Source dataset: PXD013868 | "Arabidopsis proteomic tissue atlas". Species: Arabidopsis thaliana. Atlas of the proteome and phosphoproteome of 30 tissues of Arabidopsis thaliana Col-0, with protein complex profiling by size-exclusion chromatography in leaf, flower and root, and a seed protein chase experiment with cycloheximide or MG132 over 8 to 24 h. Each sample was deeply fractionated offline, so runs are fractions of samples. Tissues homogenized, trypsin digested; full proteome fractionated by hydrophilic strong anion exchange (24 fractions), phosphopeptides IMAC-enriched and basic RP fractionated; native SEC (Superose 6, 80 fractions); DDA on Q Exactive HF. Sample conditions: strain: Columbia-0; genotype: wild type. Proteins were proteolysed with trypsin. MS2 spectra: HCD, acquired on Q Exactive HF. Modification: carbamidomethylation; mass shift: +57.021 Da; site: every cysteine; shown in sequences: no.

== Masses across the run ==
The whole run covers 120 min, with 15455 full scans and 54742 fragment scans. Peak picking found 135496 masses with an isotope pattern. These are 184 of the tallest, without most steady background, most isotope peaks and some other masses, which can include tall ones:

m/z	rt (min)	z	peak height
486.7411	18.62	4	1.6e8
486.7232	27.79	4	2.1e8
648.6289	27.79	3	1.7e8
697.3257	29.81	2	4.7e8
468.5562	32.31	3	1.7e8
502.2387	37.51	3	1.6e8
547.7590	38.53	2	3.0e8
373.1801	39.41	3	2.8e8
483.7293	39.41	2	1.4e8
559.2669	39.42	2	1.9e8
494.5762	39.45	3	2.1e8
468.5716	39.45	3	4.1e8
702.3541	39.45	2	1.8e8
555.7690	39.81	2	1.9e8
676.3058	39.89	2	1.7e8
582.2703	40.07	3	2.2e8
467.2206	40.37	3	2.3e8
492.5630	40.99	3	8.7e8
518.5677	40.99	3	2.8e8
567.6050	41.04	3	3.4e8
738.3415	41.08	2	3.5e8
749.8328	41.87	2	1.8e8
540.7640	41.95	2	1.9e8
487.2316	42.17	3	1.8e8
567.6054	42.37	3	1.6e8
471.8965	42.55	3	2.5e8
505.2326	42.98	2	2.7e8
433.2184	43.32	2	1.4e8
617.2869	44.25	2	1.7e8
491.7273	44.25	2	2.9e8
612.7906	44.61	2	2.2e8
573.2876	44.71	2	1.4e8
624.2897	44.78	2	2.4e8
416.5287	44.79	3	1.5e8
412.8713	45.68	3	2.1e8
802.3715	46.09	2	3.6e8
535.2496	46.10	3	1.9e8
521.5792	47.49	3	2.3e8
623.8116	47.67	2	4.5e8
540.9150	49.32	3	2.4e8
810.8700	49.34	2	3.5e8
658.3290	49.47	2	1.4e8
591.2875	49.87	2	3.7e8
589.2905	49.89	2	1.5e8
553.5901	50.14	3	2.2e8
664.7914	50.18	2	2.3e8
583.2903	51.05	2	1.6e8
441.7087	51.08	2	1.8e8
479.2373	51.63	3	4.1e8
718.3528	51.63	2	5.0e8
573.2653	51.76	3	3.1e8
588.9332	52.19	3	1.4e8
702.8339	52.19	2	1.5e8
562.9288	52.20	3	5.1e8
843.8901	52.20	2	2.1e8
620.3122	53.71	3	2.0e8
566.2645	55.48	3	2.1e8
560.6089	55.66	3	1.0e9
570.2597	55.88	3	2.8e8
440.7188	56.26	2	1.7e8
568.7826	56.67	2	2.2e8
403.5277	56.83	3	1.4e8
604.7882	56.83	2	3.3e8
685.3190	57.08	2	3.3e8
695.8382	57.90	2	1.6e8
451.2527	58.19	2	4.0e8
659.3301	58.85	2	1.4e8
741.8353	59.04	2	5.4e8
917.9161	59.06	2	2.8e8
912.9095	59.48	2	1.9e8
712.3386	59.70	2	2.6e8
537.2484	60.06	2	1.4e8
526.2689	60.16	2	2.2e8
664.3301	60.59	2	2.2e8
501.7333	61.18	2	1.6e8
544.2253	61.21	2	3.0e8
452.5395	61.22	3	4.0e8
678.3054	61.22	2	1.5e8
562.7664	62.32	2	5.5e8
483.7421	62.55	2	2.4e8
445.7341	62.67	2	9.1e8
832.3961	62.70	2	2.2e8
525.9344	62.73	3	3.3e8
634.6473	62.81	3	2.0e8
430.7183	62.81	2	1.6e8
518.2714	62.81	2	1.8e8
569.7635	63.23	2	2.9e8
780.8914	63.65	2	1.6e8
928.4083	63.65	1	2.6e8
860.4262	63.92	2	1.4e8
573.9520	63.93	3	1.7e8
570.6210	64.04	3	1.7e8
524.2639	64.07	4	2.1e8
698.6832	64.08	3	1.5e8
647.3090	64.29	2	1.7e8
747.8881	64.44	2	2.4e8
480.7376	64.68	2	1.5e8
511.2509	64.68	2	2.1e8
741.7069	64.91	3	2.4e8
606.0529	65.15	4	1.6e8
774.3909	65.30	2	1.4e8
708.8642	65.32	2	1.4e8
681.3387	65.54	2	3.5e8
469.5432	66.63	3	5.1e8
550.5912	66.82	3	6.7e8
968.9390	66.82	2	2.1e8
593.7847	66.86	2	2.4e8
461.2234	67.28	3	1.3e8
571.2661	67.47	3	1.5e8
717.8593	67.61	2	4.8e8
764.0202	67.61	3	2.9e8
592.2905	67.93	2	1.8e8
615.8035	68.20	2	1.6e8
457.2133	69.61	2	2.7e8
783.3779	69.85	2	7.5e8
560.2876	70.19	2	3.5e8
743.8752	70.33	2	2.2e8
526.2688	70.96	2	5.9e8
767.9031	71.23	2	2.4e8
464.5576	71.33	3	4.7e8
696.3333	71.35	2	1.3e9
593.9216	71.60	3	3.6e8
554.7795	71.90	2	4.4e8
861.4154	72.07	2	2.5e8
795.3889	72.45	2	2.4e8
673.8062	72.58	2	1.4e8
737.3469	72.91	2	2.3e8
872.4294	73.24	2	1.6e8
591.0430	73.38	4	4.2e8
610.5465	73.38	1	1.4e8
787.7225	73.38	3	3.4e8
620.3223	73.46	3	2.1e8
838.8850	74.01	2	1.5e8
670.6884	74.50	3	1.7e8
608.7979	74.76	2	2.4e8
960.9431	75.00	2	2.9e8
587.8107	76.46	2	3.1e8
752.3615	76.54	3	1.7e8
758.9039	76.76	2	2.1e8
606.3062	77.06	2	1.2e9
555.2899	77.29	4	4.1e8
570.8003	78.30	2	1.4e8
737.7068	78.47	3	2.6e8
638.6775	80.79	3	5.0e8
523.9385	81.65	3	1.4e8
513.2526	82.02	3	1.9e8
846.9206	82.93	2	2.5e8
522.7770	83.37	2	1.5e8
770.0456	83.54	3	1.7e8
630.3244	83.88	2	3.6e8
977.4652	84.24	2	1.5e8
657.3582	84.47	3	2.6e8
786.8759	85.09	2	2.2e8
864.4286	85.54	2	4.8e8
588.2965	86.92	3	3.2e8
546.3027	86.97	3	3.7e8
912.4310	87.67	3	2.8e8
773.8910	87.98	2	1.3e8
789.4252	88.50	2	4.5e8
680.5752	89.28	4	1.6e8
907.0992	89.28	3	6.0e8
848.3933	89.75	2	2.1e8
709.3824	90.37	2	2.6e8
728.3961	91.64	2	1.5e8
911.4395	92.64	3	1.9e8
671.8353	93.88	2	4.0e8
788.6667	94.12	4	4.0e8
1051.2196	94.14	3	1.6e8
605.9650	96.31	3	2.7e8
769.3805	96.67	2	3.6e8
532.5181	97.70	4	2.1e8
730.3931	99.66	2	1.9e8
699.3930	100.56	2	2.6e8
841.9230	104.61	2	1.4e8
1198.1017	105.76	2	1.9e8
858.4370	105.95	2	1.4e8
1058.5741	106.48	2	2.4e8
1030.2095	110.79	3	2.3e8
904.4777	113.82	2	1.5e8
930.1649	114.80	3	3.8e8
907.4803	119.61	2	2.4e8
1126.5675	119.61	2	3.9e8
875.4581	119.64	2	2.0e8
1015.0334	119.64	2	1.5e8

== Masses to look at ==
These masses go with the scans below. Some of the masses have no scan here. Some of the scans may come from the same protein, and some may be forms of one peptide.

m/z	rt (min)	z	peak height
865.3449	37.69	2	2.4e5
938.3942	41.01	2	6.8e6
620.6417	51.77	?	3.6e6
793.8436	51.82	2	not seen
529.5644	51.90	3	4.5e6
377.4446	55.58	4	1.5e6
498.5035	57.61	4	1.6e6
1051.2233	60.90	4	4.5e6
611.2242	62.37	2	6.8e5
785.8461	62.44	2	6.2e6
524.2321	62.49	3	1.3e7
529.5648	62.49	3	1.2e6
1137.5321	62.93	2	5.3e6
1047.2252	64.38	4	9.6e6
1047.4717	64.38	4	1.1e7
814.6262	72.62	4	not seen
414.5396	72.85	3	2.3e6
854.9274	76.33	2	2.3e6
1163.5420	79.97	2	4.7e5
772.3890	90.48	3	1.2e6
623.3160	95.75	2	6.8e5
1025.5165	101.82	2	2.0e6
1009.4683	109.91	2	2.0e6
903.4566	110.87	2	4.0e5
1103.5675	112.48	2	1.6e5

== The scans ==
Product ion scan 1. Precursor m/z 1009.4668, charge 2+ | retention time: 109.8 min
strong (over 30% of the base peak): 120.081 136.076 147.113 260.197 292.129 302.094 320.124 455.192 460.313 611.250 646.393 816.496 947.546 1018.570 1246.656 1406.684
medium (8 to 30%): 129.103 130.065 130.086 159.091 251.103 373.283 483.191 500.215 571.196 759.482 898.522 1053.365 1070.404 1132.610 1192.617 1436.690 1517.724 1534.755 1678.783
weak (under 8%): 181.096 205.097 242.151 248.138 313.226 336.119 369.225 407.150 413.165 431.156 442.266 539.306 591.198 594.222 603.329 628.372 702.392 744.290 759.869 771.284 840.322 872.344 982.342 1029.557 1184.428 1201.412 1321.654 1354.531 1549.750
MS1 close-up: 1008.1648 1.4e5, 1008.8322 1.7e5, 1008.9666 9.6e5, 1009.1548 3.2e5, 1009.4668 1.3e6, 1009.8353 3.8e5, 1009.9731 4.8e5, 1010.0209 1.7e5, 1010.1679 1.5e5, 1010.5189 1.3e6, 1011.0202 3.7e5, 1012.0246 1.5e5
Ion assignments:
ion	m/z
y1	147.113
y2	260.197
y3	373.283
y4	460.313
y5	646.393
y6	759.482
y7	816.496
y8	947.546
y9	1018.570
y10	1132.610
y11	1246.656
y12	1406.684
y13	1534.755
b2	205.097
b3	320.124
b4	483.191
b5	611.250
b6	771.284
b9	1070.404
y1-H2O	129.103
y1-NH3	130.086
y5-H2O	628.372
y13-NH3	1517.724
b5-NH3	594.222
b8-NH3	982.342
b9-NH3	1053.365
b10-NH3	1184.428
b12-NH3	1354.531
a3	292.129
a4	455.192
int GDY	336.119
imm(F)	120.081
imm(Y)	136.076
imm(W)	159.091
Peptide matches:
1) FGDYQCNNAMGLWSLIK via the M+1 peak (confidence 50%)
2) FGDYQCNNAMGLWSIIK via the M+1 peak (confidence 50%)
Leucine and isoleucine cannot be told apart here.
Protein: Arginine--tRNA ligase, chloroplastic/mitochondrial (EMB1027, O23247) (or a close relative)

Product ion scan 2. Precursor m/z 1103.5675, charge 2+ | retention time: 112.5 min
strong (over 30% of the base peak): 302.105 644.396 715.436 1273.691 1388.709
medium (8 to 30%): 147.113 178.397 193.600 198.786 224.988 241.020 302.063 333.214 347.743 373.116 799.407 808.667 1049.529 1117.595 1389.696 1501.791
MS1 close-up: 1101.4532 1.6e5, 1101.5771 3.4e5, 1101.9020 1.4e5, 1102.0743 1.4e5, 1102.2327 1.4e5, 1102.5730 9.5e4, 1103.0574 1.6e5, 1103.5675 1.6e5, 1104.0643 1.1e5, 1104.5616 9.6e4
Ion assignments:
ion	m/z
y1	147.113
y3	333.214
y6	644.396
y7	715.436
y10	1117.595
y12	1273.691
y13	1388.709
y14	1501.791
b7-H2O	799.407
Peptide matches:
1) SIENM[+15.9949]LIDGVDTWAPTLSVK via the M+1 peak (confidence 90%)
Protein: Arginine--tRNA ligase, chloroplastic/mitochondrial (EMB1027, O23247)

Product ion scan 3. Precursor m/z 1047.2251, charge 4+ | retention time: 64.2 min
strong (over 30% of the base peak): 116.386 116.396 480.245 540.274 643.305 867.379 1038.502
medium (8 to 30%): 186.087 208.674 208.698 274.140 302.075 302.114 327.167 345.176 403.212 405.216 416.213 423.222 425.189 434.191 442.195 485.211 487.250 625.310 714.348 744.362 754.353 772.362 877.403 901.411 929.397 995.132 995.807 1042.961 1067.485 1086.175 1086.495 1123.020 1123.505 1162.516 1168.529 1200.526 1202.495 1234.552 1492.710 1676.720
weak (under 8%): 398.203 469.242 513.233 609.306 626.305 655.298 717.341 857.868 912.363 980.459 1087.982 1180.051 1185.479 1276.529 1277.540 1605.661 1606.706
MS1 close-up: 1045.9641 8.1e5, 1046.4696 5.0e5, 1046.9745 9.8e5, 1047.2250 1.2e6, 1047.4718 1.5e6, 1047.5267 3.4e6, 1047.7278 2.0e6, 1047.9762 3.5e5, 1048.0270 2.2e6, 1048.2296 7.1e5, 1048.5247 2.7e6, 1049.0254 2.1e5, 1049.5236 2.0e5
Ion assignments:
ion	m/z
y3	403.212
y4	540.274
y5	655.298
y7	867.379
y7^2	434.191
y8	980.459
y9	1067.485
y10	1168.529
y19^2	1087.982
y20^2	1123.505
y21^2	1180.051
y27^2	1492.710
y30^3	1086.495
y32^3	1162.516
y34^3	1234.552
b2	186.087
b5	485.211
b9	929.397
b12	1202.495
y7-H2O^2	425.189
y11-H2O^2	626.305
b9-NH3	912.363
b12-NH3	1185.479
precursor-NH3^4	1042.961
int PQT	327.167
int SEPQ	442.195
int PQTDA	513.233
Peptide matches:
1) NAGNQTDDIGSEPQTDALIADKN[+0.9840]QSATCTTSLPDDHPMR (confidence 50%)
2) NAGNQTDDIGSEPQTDALIADKNQSATCTTSLPDDHPMR via the M+1 peak (confidence 15%)
3) NAGNQTDDIGSEPQTDALIADKNQ[+0.9840]SATCTTSLPDDHPMR (confidence 15%)
Protein: AT hook motif-containing protein (At5g52890, A0A654GAC5), if the peptide is right

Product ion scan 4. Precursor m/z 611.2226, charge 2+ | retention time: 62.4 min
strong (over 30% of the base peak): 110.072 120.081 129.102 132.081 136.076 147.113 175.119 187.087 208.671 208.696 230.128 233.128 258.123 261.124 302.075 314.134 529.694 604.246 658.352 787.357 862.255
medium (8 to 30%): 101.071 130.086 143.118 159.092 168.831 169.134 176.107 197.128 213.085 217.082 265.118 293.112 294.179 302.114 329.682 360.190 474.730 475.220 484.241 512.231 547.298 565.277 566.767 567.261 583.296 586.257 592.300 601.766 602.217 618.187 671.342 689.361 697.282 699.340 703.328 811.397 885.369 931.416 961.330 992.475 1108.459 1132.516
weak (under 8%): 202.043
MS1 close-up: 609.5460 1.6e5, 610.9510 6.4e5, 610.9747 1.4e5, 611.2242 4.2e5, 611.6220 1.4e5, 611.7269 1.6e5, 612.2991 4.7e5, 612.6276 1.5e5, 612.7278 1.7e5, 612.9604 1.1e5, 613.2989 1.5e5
Ion assignments: -
Peptide matches: no confident match

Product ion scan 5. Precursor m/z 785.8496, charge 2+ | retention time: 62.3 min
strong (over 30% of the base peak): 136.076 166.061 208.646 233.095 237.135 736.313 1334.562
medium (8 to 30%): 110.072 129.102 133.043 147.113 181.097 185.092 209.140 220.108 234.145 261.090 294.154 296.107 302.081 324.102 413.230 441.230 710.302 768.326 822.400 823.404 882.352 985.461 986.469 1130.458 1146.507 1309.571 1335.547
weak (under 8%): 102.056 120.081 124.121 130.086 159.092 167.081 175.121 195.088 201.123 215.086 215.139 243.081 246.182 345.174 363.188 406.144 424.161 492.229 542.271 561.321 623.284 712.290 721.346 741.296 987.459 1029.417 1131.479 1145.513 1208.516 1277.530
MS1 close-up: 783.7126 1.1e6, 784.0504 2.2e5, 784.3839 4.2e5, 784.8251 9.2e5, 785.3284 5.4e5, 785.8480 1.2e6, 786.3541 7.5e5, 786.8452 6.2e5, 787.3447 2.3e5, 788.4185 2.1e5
Ion assignments:
ion	m/z
y1	147.113
y2	234.145
y3	363.188
y4	492.229
y6	710.302
y8	882.352
y9	1029.417
y10	1130.458
y11	1277.530
y12	1334.562
y13^2	736.313
b2	237.135
b3	294.154
b4	441.230
b5	542.271
b11	1208.516
y1-H2O	129.102
y1-NH3	130.086
y3-H2O	345.174
a2	209.140
a4	413.230
int HG	195.088
int ME-CO	233.095
int ME-H2O	243.081
int ME	261.090
imm(E)	102.056
imm(H)	110.072
imm(F)	120.081
Peptide matches:
1) VHGFTFGDSMEESK (confidence 90%)
Protein: hypothetical protein (AT9943_LOCUS19789, A0A7G2FCY5)

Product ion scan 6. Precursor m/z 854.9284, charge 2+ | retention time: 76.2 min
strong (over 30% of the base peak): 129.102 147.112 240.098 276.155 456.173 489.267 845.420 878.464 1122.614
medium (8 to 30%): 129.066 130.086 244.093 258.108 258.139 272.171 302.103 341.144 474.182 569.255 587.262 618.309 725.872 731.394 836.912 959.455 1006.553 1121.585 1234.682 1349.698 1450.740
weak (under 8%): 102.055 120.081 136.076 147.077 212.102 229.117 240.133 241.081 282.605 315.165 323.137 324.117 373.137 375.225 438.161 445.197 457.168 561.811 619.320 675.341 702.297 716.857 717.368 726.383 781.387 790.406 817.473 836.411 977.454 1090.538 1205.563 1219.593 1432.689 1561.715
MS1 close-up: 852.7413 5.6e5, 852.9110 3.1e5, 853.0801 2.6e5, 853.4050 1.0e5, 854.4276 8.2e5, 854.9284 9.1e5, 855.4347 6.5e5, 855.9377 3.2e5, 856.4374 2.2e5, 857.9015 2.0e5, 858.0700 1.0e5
Ion assignments:
ion	m/z
y1	147.112
y2	276.155
y3	375.225
y5	489.267
y6	618.309
y7	731.394
y8	878.464
y9	1006.553
y10	1121.585
y11	1234.682
y12	1349.698
y12^2	675.341
y13	1450.740
y13^2	725.872
b2	258.108
b4	474.182
b5	587.262
b6	702.297
b8	977.454
b9	1090.538
b10	1219.593
b13	1432.689
b13^2	716.857
b14	1561.715
y1-H2O	129.102
y1-NH3	130.086
y13-NH3^2	717.368
b2-H2O	240.098
b2-NH3	241.081
b3-H2O	341.144
b4-H2O	456.173
b5-H2O	569.255
b8-H2O	959.455
a1	102.055
precursor-H2O^2	845.420
int DL	229.117
int EGG	244.093
imm(F)	120.081
Peptide matches:
1) EQTDLDKFIEGGVEK via the M+1 peak (confidence 99%)
Protein: Serine/threonine-protein kinase RIO2 (AT9943_LOCUS13319, A0A7G2EQ83)

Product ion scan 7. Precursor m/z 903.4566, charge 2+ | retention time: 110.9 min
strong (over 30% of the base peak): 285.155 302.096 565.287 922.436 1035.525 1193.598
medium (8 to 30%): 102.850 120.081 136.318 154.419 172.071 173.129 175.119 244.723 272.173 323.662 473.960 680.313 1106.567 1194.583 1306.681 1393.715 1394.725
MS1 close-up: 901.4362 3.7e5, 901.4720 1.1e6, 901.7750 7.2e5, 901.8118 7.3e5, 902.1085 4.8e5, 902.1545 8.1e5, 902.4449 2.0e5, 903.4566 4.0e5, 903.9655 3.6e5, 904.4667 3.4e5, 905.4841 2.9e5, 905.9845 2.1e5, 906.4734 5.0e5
Ion assignments:
ion	m/z
y1	175.119
y4	565.287
y5	680.313
y7	922.436
y8	1035.525
y9	1106.567
y10	1193.598
y11	1306.681
y12	1393.715
b2	172.071
b3	285.155
imm(F)	120.081
y12 13C	1394.725
Peptide matches:
1) NGLQSLSAIEIDGFWR (confidence 90%)
Protein: Uncharacterized protein (AXX17_At2g42160, A0A178VN90)

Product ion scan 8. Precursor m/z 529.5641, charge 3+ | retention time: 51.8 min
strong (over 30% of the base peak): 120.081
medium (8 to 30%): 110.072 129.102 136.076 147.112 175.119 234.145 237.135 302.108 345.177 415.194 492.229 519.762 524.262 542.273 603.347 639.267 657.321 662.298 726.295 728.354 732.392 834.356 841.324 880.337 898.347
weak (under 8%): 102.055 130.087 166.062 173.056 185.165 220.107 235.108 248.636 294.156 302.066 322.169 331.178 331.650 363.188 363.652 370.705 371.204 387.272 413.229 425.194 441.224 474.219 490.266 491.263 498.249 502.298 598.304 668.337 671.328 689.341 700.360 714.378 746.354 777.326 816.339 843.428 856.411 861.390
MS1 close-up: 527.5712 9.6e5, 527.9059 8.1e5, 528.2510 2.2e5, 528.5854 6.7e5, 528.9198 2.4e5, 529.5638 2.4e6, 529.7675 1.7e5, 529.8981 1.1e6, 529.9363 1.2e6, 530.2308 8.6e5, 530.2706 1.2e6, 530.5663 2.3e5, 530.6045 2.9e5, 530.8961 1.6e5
Against scan 5, this peptide measures about 15.99 Da heavier. Shared peaks include scan 5's b2, b3, b4, b5, y1, y2, y3 and y4. Moved by the same mass: that scan's y6 to 726.295, y8 to 898.347.
Ion assignments:
ion	m/z
y1	147.112
y2	234.145
y3	363.188
y4	492.229
y5	639.267
y6	726.295
y6^2	363.652
y7	841.324
y8	898.347
b2	237.135
b3	294.156
b4	441.224
b5	542.273
b6	689.341
b6^2	345.177
b8	861.390
y1-H2O	129.102
y1-NH3	130.087
y4-H2O	474.219
y6-CH4SO	662.298
y7-CH4SO	777.326
y8-H2O	880.337
b5-H2O	524.262
b6-H2O	671.328
b7-H2O	728.354
a4	413.229
int GD	173.056
imm(E)	102.055
imm(H)	110.072
imm(F)	120.081
Peptide matches:
1) VHGFTFGDSM[+15.9949]EESK (confidence 99%)
Protein: hypothetical protein (AT9943_LOCUS19789, A0A7G2FCY5)
Further peaks fit a co-eluting peptide: REELEAQETDLVR, 3+, precursor 529.94. Ions: y1 175.119, y3 387.272, b3 415.194, y4 502.298, y5 603.347, b5 657.321, y6 732.392, b7 856.411

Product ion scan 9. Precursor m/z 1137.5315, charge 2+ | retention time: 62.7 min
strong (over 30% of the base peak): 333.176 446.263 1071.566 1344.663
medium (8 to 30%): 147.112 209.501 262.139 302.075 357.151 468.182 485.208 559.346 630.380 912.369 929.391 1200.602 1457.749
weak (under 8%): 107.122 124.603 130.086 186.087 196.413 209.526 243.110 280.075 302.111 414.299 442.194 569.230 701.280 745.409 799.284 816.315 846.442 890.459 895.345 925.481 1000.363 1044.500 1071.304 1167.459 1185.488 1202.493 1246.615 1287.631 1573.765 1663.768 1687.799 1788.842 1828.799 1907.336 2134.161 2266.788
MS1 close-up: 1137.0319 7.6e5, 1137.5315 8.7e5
Ion assignments:
ion	m/z
y1	147.112
y2	262.139
y3	333.176
y4	446.263
y5	559.346
y6	630.380
y7	745.409
y8	846.442
y10	1071.566
y11	1200.602
y12	1287.631
y13	1344.663
y14	1457.749
y16	1687.799
y17	1788.842
y20^2	1044.500
b2	186.087
b3	243.110
b4	357.151
b5	485.208
b7	701.280
b8	816.315
b9	929.391
b12	1202.493
y1-NH3	130.086
b5-NH3	468.182
b6-NH3	569.230
b8-NH3	799.284
b9-NH3	912.369
int SEPQ	442.194
Peptide matches:
1) NAGNQTDDIGSEPQTDALIADK via the M+1 peak (confidence 99%)
Protein: AT hook motif-containing protein (At5g52890, A0A654GAC5)

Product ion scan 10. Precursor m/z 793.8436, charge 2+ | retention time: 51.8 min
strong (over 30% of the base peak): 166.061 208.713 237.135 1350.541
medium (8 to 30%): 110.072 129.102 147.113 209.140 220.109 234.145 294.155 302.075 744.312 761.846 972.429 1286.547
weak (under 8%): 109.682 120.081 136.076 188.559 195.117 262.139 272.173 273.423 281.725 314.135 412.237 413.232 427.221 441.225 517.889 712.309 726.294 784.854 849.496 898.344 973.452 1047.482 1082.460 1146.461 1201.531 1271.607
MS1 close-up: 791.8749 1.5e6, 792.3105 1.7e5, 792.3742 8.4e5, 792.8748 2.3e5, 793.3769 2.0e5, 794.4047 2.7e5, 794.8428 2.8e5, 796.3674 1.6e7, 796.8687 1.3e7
Same neutral mass as scan 8, at another charge and at about the same time. Shared peaks include that scan's b2, b3, b4, y1, y2, y6 and y8.
Ion assignments:
ion	m/z
y1	147.113
y2	234.145
y6	726.294
y8	898.344
y10	1146.461
y12	1350.541
y13^2	744.312
b2	237.135
b3	294.155
b4	441.225
y1-H2O	129.102
y10-CH4SO	1082.460
y12-CH4SO	1286.547
y13-CH4SO^2	712.309
a2	209.140
a4	413.232
precursor-CH4SO^2	761.846
imm(H)	110.072
imm(F)	120.081
Peptide matches:
1) VHGFTFGDSM[+15.9949]EESK (confidence 99%)
Protein: hypothetical protein (AT9943_LOCUS19789, A0A7G2FCY5)

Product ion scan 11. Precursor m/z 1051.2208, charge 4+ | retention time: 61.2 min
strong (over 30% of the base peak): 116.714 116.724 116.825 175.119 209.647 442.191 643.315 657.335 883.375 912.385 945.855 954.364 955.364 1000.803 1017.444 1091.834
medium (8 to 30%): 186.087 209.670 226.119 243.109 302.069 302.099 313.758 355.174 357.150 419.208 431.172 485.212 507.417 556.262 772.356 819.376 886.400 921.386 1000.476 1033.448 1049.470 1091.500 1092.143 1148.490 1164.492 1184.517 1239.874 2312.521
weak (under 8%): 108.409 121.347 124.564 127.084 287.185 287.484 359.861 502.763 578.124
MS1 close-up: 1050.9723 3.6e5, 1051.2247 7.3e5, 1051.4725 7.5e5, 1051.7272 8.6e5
Ion assignments:
ion	m/z
y1	175.119
y3	419.208
y4	556.262
y7	883.375
y7^2	442.191
y27^3	1000.476
y30^3	1091.500
b2	186.087
b3	243.109
b4	357.150
b5	485.212
y7-CH4SO	819.376
y27^3 13C	1000.803
y30^3 13C	1091.834
Peptide matches:
1) NAGNQTDDIGSEPQTDALIADKNQSATCTTSLPDDHPM[+15.9949]R via the M+1 peak (confidence 60%)
2) NAGNQTDDIGSEPQTDALIADKN[+0.9840]QSATCTTSLPDDHPM[+15.9949]R (confidence 20%)
The extra dalton could be deamidation or an isotope peak.
Protein: AT hook motif-containing protein (At5g52890, A0A654GAC5), if the peptide is right

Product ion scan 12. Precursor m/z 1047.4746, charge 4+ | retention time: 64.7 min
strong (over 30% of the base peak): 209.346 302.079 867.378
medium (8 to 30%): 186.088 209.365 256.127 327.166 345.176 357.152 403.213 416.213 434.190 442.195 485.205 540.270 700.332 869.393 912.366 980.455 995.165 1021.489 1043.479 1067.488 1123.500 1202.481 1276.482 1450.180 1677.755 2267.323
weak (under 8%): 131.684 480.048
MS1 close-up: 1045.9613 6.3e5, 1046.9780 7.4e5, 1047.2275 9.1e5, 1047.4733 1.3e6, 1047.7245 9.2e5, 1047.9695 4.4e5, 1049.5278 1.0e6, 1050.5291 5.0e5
Ion assignments:
ion	m/z
y3	403.213
y4	540.270
y7	867.378
y7^2	434.190
y8	980.455
y9	1067.488
b2	186.088
b4	357.152
b5	485.205
b12	1202.481
b9-NH3	912.366
int PQT	327.166
int SEPQ	442.195
Peptide matches:
1) NAGNQTDDIGSEPQTDALIADKNQSATCTTSLPDDHPMR via the M+2 peak (confidence 40%)
2) NAGNQTDDIGSEPQTDALIADKN[+0.9840]QSATCTTSLPDDHPMR via the M+1 peak (confidence 15%)
The extra dalton could be deamidation or an isotope peak.
Protein: AT hook motif-containing protein (At5g52890, A0A654GAC5), if the peptide is right

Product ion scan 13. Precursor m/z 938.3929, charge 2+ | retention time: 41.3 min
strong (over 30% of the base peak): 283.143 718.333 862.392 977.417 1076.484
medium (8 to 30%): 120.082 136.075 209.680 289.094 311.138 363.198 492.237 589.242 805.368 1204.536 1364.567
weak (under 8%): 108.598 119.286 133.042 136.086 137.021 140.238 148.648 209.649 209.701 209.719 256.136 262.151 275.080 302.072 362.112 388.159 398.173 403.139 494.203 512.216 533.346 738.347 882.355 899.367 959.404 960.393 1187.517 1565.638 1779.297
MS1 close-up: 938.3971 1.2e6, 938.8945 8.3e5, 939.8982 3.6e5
Ion assignments:
ion	m/z
y2	262.151
y3	363.198
y4	492.237
y6	718.333
y7	805.368
y8	862.392
y9	977.417
y10	1076.484
y11	1204.536
y12	1364.567
y14	1565.638
b2	311.138
b3	398.173
b4	512.216
b7	899.367
y9-H2O	959.404
y9-NH3	960.393
y11-NH3	1187.517
b4-H2O	494.203
b7-NH3	882.355
a2	283.143
int NC	275.080
int CQ	289.094
int SNC	362.112
int NCQ	403.139
imm(F)	120.082
imm(C(cam))	133.042
imm(Y)	136.075
Peptide matches:
1) FYSNCQVN[+0.9840]GSPEETSR (confidence 99%)
Protein: Arginine--tRNA ligase, chloroplastic/mitochondrial (EMB1027, O23247)

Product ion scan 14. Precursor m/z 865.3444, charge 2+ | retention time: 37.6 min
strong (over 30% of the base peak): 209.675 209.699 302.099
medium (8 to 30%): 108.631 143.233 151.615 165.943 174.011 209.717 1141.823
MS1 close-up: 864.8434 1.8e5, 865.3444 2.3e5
Ion assignments: -
Peptide matches: unidentified

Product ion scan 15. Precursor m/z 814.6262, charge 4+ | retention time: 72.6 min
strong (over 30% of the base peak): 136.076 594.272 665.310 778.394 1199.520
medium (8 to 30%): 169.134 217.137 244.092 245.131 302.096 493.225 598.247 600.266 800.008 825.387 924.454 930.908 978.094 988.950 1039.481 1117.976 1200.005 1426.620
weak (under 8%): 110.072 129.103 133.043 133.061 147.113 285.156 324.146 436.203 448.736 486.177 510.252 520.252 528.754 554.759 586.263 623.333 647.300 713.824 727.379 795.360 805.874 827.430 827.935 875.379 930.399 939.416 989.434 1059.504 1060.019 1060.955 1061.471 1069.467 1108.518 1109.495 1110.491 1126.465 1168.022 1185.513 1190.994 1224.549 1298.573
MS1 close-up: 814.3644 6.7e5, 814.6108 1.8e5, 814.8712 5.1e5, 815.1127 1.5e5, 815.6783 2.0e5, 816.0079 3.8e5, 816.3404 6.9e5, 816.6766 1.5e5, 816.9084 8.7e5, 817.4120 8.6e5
Ion assignments: -
Peptide matches: not identified

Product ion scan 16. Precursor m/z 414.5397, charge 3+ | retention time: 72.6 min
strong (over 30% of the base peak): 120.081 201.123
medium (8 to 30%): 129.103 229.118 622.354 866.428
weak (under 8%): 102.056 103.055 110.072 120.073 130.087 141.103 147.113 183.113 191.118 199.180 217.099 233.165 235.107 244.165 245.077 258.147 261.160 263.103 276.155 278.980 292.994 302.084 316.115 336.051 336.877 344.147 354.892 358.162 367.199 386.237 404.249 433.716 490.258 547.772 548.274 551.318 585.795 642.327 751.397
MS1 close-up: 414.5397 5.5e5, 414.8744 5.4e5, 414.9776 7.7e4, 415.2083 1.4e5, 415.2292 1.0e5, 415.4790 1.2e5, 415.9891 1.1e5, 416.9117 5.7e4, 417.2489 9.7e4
Ion assignments:
ion	m/z
y1	147.113
y2	276.155
y3	404.249
y4	551.318
y5	622.354
y6	751.397
y7	866.428
y7^2	433.716
y8^2	490.258
y9^2	547.772
b2	263.103
y1-H2O	129.103
y1-NH3	130.087
y2-H2O	258.147
y3-H2O	386.237
y6-H2O^2	367.199
a2	235.107
int DL-CO	201.123
int DL	229.118
int DE	245.077
int DEA	316.115
int DLD	344.147
int LDE	358.162
imm(E)	102.056
imm(F)	120.081
y9^2 13C	548.274
Peptide matches:
1) FDLDEAFKEK (confidence 99%)
Protein: Arginine--tRNA ligase, chloroplastic/mitochondrial (EMB1027, O23247)

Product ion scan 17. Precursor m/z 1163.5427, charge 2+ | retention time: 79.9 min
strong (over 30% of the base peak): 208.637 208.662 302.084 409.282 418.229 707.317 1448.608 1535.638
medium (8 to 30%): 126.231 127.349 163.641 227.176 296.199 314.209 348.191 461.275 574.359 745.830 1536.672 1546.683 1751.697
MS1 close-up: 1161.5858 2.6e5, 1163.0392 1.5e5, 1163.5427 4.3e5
Ion assignments:
ion	m/z
y4	418.229
y7	707.317
y14	1448.608
y15	1535.638
y17	1751.697
b2	227.176
b3	314.209
b5	574.359
b3-H2O	296.199
b4-H2O	409.282
int SLF	348.191
int ISLF	461.275
Peptide matches:
1) LISLFSESPSDQDQASSDPSSK via the M+1 peak (confidence 90%)
Protein: Protein GFS12 (GFS12, F4JY12)

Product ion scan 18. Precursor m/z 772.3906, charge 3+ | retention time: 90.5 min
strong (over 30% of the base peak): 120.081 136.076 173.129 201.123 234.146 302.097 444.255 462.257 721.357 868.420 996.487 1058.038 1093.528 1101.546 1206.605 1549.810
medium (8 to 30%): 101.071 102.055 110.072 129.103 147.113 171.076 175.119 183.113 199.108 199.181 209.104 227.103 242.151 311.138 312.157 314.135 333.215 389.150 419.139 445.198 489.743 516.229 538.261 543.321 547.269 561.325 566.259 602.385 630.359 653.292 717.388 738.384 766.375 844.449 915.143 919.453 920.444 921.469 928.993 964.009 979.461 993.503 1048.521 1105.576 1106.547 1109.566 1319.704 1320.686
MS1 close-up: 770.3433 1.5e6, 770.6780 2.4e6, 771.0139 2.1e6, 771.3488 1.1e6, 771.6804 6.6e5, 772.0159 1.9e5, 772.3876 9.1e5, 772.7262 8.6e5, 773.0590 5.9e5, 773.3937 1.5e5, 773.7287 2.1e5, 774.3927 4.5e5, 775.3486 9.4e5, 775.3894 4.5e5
Ion assignments:
ion	m/z
y1	147.113
y2	234.146
y3	333.215
y4	462.257
y5	561.325
y6	721.357
y7	868.420
y8	996.487
y9	1109.566
y13	1549.810
y16^2	928.993
y17^2	993.503
y18^2	1058.038
y19^2	1101.546
b2	201.123
b7	766.375
b10	1093.528
b10^2	547.269
b11	1206.605
b12	1319.704
y1-H2O	129.103
y5-H2O	543.321
y8-NH3	979.461
y8-H2O^2	489.743
b2-H2O	183.113
b3-H2O	312.157
b10-H2O^2	538.261
a2	173.129
a7	738.384
int PE-CO	199.108
int AH	209.104
int PE	227.103
int LQ	242.151
int CVE	389.150
imm(Q)	101.071
imm(E)	102.055
imm(H)	110.072
imm(F)	120.081
Peptide matches:
1) ISEEVAHPETLLQFCVEVSK (confidence 99%)
Protein: MLP-like protein 28 (MLP28, Q9SSK9)

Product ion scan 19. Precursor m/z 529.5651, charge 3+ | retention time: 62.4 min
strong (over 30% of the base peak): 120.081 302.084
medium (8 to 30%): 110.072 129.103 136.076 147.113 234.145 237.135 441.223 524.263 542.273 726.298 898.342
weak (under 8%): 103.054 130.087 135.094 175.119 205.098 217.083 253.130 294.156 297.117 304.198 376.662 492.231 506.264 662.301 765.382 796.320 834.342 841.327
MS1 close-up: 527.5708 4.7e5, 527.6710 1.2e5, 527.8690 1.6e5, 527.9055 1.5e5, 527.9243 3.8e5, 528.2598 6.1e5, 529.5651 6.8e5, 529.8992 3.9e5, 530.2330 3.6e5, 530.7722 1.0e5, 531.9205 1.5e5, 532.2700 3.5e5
Same neutral mass as scan 10, at another charge, but 11 min later. Recurring here: that scan's b2, b3, b4, y1, y2, y6 and y8.
Ion assignments:
ion	m/z
y1	147.113
y2	234.145
y4	492.231
y6	726.298
y7	841.327
y8	898.342
b2	237.135
b3	294.156
b4	441.223
b5	542.273
y1-H2O	129.103
y1-NH3	130.087
y6-CH4SO	662.301
b5-H2O	524.263
int GF	205.098
int ES	217.083
imm(H)	110.072
imm(F)	120.081
Peptide matches:
1) VHGFTFGDSM[+15.9949]EESK (confidence 99%)
Protein: hypothetical protein (AT9943_LOCUS19789, A0A7G2FCY5)

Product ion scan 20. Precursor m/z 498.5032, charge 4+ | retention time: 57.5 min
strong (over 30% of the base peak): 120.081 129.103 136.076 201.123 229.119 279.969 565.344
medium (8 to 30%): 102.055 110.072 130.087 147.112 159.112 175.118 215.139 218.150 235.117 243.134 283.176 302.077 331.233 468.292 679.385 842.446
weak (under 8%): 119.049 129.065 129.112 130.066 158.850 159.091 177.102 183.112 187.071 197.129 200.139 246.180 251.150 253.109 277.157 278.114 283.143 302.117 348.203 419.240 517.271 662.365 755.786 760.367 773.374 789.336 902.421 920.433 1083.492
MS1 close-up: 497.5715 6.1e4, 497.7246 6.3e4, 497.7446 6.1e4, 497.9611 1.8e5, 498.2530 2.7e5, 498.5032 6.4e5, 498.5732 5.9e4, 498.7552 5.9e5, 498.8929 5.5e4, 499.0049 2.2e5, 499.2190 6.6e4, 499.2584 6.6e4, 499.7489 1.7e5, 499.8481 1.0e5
Ion assignments:
ion	m/z
y1	147.112
y2	218.150
y3	331.233
y4	468.292
y5	565.344
y5^2	283.176
y6	679.385
y7	842.446
b2	229.119
y1-H2O	129.103
y1-NH3	130.087
y2-H2O	200.139
y6-NH3	662.365
a2	201.123
int GE	187.071
int EL-CO	215.139
int PH	235.117
int EL	243.134
int HI	251.150
int YN	278.114
int PHI	348.203
int PHIA	419.240
imm(E)	102.055
imm(H)	110.072
imm(F)	120.081
imm(Y)	136.076
Peptide matches:
1) VELEEKGESFYNPHIAK via the M+1 peak (confidence 99%)
Protein: Arginine--tRNA ligase, chloroplastic/mitochondrial (EMB1027, O23247)

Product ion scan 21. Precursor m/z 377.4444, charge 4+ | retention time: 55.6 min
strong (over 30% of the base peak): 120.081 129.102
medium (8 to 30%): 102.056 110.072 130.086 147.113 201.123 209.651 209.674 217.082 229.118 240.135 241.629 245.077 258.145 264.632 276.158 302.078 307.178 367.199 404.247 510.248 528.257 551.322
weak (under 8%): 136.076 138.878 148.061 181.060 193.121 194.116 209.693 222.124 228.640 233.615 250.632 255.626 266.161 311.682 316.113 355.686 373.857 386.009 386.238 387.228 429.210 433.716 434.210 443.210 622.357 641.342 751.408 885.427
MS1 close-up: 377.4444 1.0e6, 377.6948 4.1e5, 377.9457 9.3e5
Compared with scan 16, this peptide measures about 265.15 Da heavier. The peaks in common include scan 16's y1, y2, y3, y4, y5, y6 and y7^2. Shifted by that mass: scan 16's b2 to 528.257 (b4 here).
Ion assignments:
ion	m/z
y1	147.113
y2	276.158
y3	404.247
y4	551.322
y5	622.357
y5^2	311.682
y6	751.408
y7^2	433.716
b2	266.161
b4	528.257
b4^2	264.632
b5	641.342
b7^2	443.210
y1-H2O	129.102
y1-NH3	130.086
y2-H2O	258.145
y3-H2O	386.238
y3-NH3	387.228
y3-NH3^2	194.116
y6-H2O^2	367.199
b4-H2O	510.248
b4-H2O^2	255.626
b7-H2O^2	434.210
int DL-CO	201.123
int DE-CO	217.082
int DL	229.118
int DE	245.077
int DEA	316.113
imm(E)	102.056
imm(H)	110.072
imm(F)	120.081
Peptide matches:
1) HKFDLDEAFKEK (confidence 99%)
Protein: Arginine--tRNA ligase, chloroplastic/mitochondrial (EMB1027, O23247)

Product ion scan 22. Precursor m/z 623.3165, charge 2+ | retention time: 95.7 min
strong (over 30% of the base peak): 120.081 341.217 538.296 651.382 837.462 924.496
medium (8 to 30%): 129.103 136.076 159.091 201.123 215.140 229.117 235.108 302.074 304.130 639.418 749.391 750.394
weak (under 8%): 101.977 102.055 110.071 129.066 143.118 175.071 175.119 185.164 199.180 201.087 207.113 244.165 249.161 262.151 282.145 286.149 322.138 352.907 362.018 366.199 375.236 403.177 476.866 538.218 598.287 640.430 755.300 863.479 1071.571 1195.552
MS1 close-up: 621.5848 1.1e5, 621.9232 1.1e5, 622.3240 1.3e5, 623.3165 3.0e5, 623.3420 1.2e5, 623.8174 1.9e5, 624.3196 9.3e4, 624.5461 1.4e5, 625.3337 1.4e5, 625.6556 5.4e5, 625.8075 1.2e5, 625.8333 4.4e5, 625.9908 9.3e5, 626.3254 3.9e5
Ion assignments:
ion	m/z
y1	175.119
y2	262.151
y3	375.236
y4	538.296
y5	651.382
y6	837.462
y7	924.496
y8	1071.571
b2	175.071
b3	322.138
b3-H2O	304.130
int LS	201.123
int SF-CO	207.113
int SF	235.108
imm(F)	120.081
imm(Y)	136.076
imm(W)	159.091
Peptide matches:
1) SSFSWLYLSR (confidence 99%)
Protein: Serine/threonine-protein kinase RIO2 (AT9943_LOCUS13319, A0A7G2EQ83)

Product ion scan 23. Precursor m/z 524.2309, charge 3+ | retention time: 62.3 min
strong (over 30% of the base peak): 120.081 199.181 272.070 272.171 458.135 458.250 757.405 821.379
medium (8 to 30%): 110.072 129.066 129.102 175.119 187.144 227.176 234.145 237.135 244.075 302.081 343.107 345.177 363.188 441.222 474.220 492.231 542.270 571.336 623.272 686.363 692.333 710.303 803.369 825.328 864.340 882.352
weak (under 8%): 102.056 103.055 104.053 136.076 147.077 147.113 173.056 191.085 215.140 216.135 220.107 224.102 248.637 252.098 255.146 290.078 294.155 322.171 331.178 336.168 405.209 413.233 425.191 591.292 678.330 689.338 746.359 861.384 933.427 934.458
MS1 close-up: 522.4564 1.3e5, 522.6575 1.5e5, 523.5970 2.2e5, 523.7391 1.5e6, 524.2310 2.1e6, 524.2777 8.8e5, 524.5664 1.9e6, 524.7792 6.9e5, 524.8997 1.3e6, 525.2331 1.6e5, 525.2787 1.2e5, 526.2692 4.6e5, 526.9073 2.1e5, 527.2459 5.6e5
The same neutral mass as scan 5, in a different charge state and at about the same time. Shared peaks include scan 5's b4, b5, y1, y2, y3, y4, y6 and y8.
Ion assignments:
ion	m/z
y1	147.113
y2	234.145
y3	363.188
y4	492.231
y5	623.272
y6	710.303
y7	825.328
y8	882.352
b2	237.135
b3	294.155
b4	441.222
b5	542.270
b6	689.338
b6^2	345.177
b7	746.359
b8	861.384
y1-H2O	129.102
y2-H2O	216.135
y4-H2O	474.220
y8-H2O	864.340
b6-H2O^2	336.168
imm(E)	102.056
imm(M)	104.053
imm(H)	110.072
imm(F)	120.081
Peptide matches:
1) VHGFTFGDSMEESK (confidence 99%)
Protein: hypothetical protein (AT9943_LOCUS19789, A0A7G2FCY5)

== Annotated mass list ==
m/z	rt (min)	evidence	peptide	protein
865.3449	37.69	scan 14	not assigned	-
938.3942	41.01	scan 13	FYSNCQVN[+0.9840]GSPEETSR	EMB1027
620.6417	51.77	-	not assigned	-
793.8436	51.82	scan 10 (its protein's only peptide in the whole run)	VHGFTFGDSM[+15.9949]EESK	hypothetical protein (A0A7G2FCY5) (rests on one peptide)
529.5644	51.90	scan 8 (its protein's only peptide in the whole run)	VHGFTFGDSM[+15.9949]EESK	hypothetical protein (A0A7G2FCY5) (rests on one peptide)
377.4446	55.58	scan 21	HKFDLDEAFKEK	EMB1027
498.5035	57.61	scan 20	VELEEKGESFYNPHIAK via the M+1 peak	EMB1027
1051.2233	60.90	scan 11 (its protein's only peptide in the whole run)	NAGNQTDDIGSEPQTDALIADKNQSATCTTSLPDDHPM[+15.9949]R via the M+1 peak (uncertain)	AT hook motif-containing protein (A0A654GAC5), if the peptide is right (rests on one peptide)
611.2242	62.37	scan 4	not assigned	-
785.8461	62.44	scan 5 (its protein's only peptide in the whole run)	VHGFTFGDSMEESK	hypothetical protein (A0A7G2FCY5) (rests on one peptide)
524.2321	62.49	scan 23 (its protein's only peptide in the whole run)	VHGFTFGDSMEESK	hypothetical protein (A0A7G2FCY5) (rests on one peptide)
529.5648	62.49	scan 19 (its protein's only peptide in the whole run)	VHGFTFGDSM[+15.9949]EESK	hypothetical protein (A0A7G2FCY5) (rests on one peptide)
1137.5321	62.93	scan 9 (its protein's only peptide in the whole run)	NAGNQTDDIGSEPQTDALIADK via the M+1 peak	AT hook motif-containing protein (A0A654GAC5) (rests on one peptide)
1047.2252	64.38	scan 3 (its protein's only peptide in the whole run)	NAGNQTDDIGSEPQTDALIADKN[+0.9840]QSATCTTSLPDDHPMR (uncertain)	AT hook motif-containing protein (A0A654GAC5), if the peptide is right (rests on one peptide)
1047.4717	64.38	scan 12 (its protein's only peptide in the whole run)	NAGNQTDDIGSEPQTDALIADKNQSATCTTSLPDDHPMR via the M+2 peak (only a guess)	AT hook motif-containing protein (A0A654GAC5), if the peptide is right (rests on one peptide)
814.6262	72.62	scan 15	not assigned	-
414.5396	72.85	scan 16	FDLDEAFKEK	EMB1027
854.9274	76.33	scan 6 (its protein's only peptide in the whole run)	EQTDLDKFIEGGVEK via the M+1 peak	Serine/threonine-protein kinase RIO2 (A0A7G2EQ83) (rests on one peptide)
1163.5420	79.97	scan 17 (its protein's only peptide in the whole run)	LISLFSESPSDQDQASSDPSSK via the M+1 peak	GFS12 (rests on one peptide)
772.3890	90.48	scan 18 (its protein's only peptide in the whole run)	ISEEVAHPETLLQFCVEVSK	MLP28 (rests on one peptide)
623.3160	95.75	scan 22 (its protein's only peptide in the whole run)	SSFSWLYLSR	Serine/threonine-protein kinase RIO2 (A0A7G2EQ83) (rests on one peptide)
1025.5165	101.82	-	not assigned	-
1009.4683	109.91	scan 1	FGDYQCNNAMGLWSLIK via the M+1 peak (I or L uncertain)	EMB1027 (or a close relative)
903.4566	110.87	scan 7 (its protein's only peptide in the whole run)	NGLQSLSAIEIDGFWR	Uncharacterized protein (A0A178VN90) (rests on one peptide)
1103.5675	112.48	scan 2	SIENM[+15.9949]LIDGVDTWAPTLSVK via the M+1 peak	EMB1027

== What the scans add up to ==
- Scans 1, 2, 13, 16, 20 and 21: 6 peptides of Arginine--tRNA ligase, chloroplastic/mitochondrial (EMB1027, O23247). These scans cover residues 97-113, 162-181, 268-279, 318-334 and 601-616 of its 642 residues. 1 of the peptides could also come from a close relative.
- Scans 6 and 22: 2 peptides of Serine/threonine-protein kinase RIO2 (AT9943_LOCUS13319, A0A7G2EQ83). These scans cover residues 144-153 and 322-336 of its 857 residues.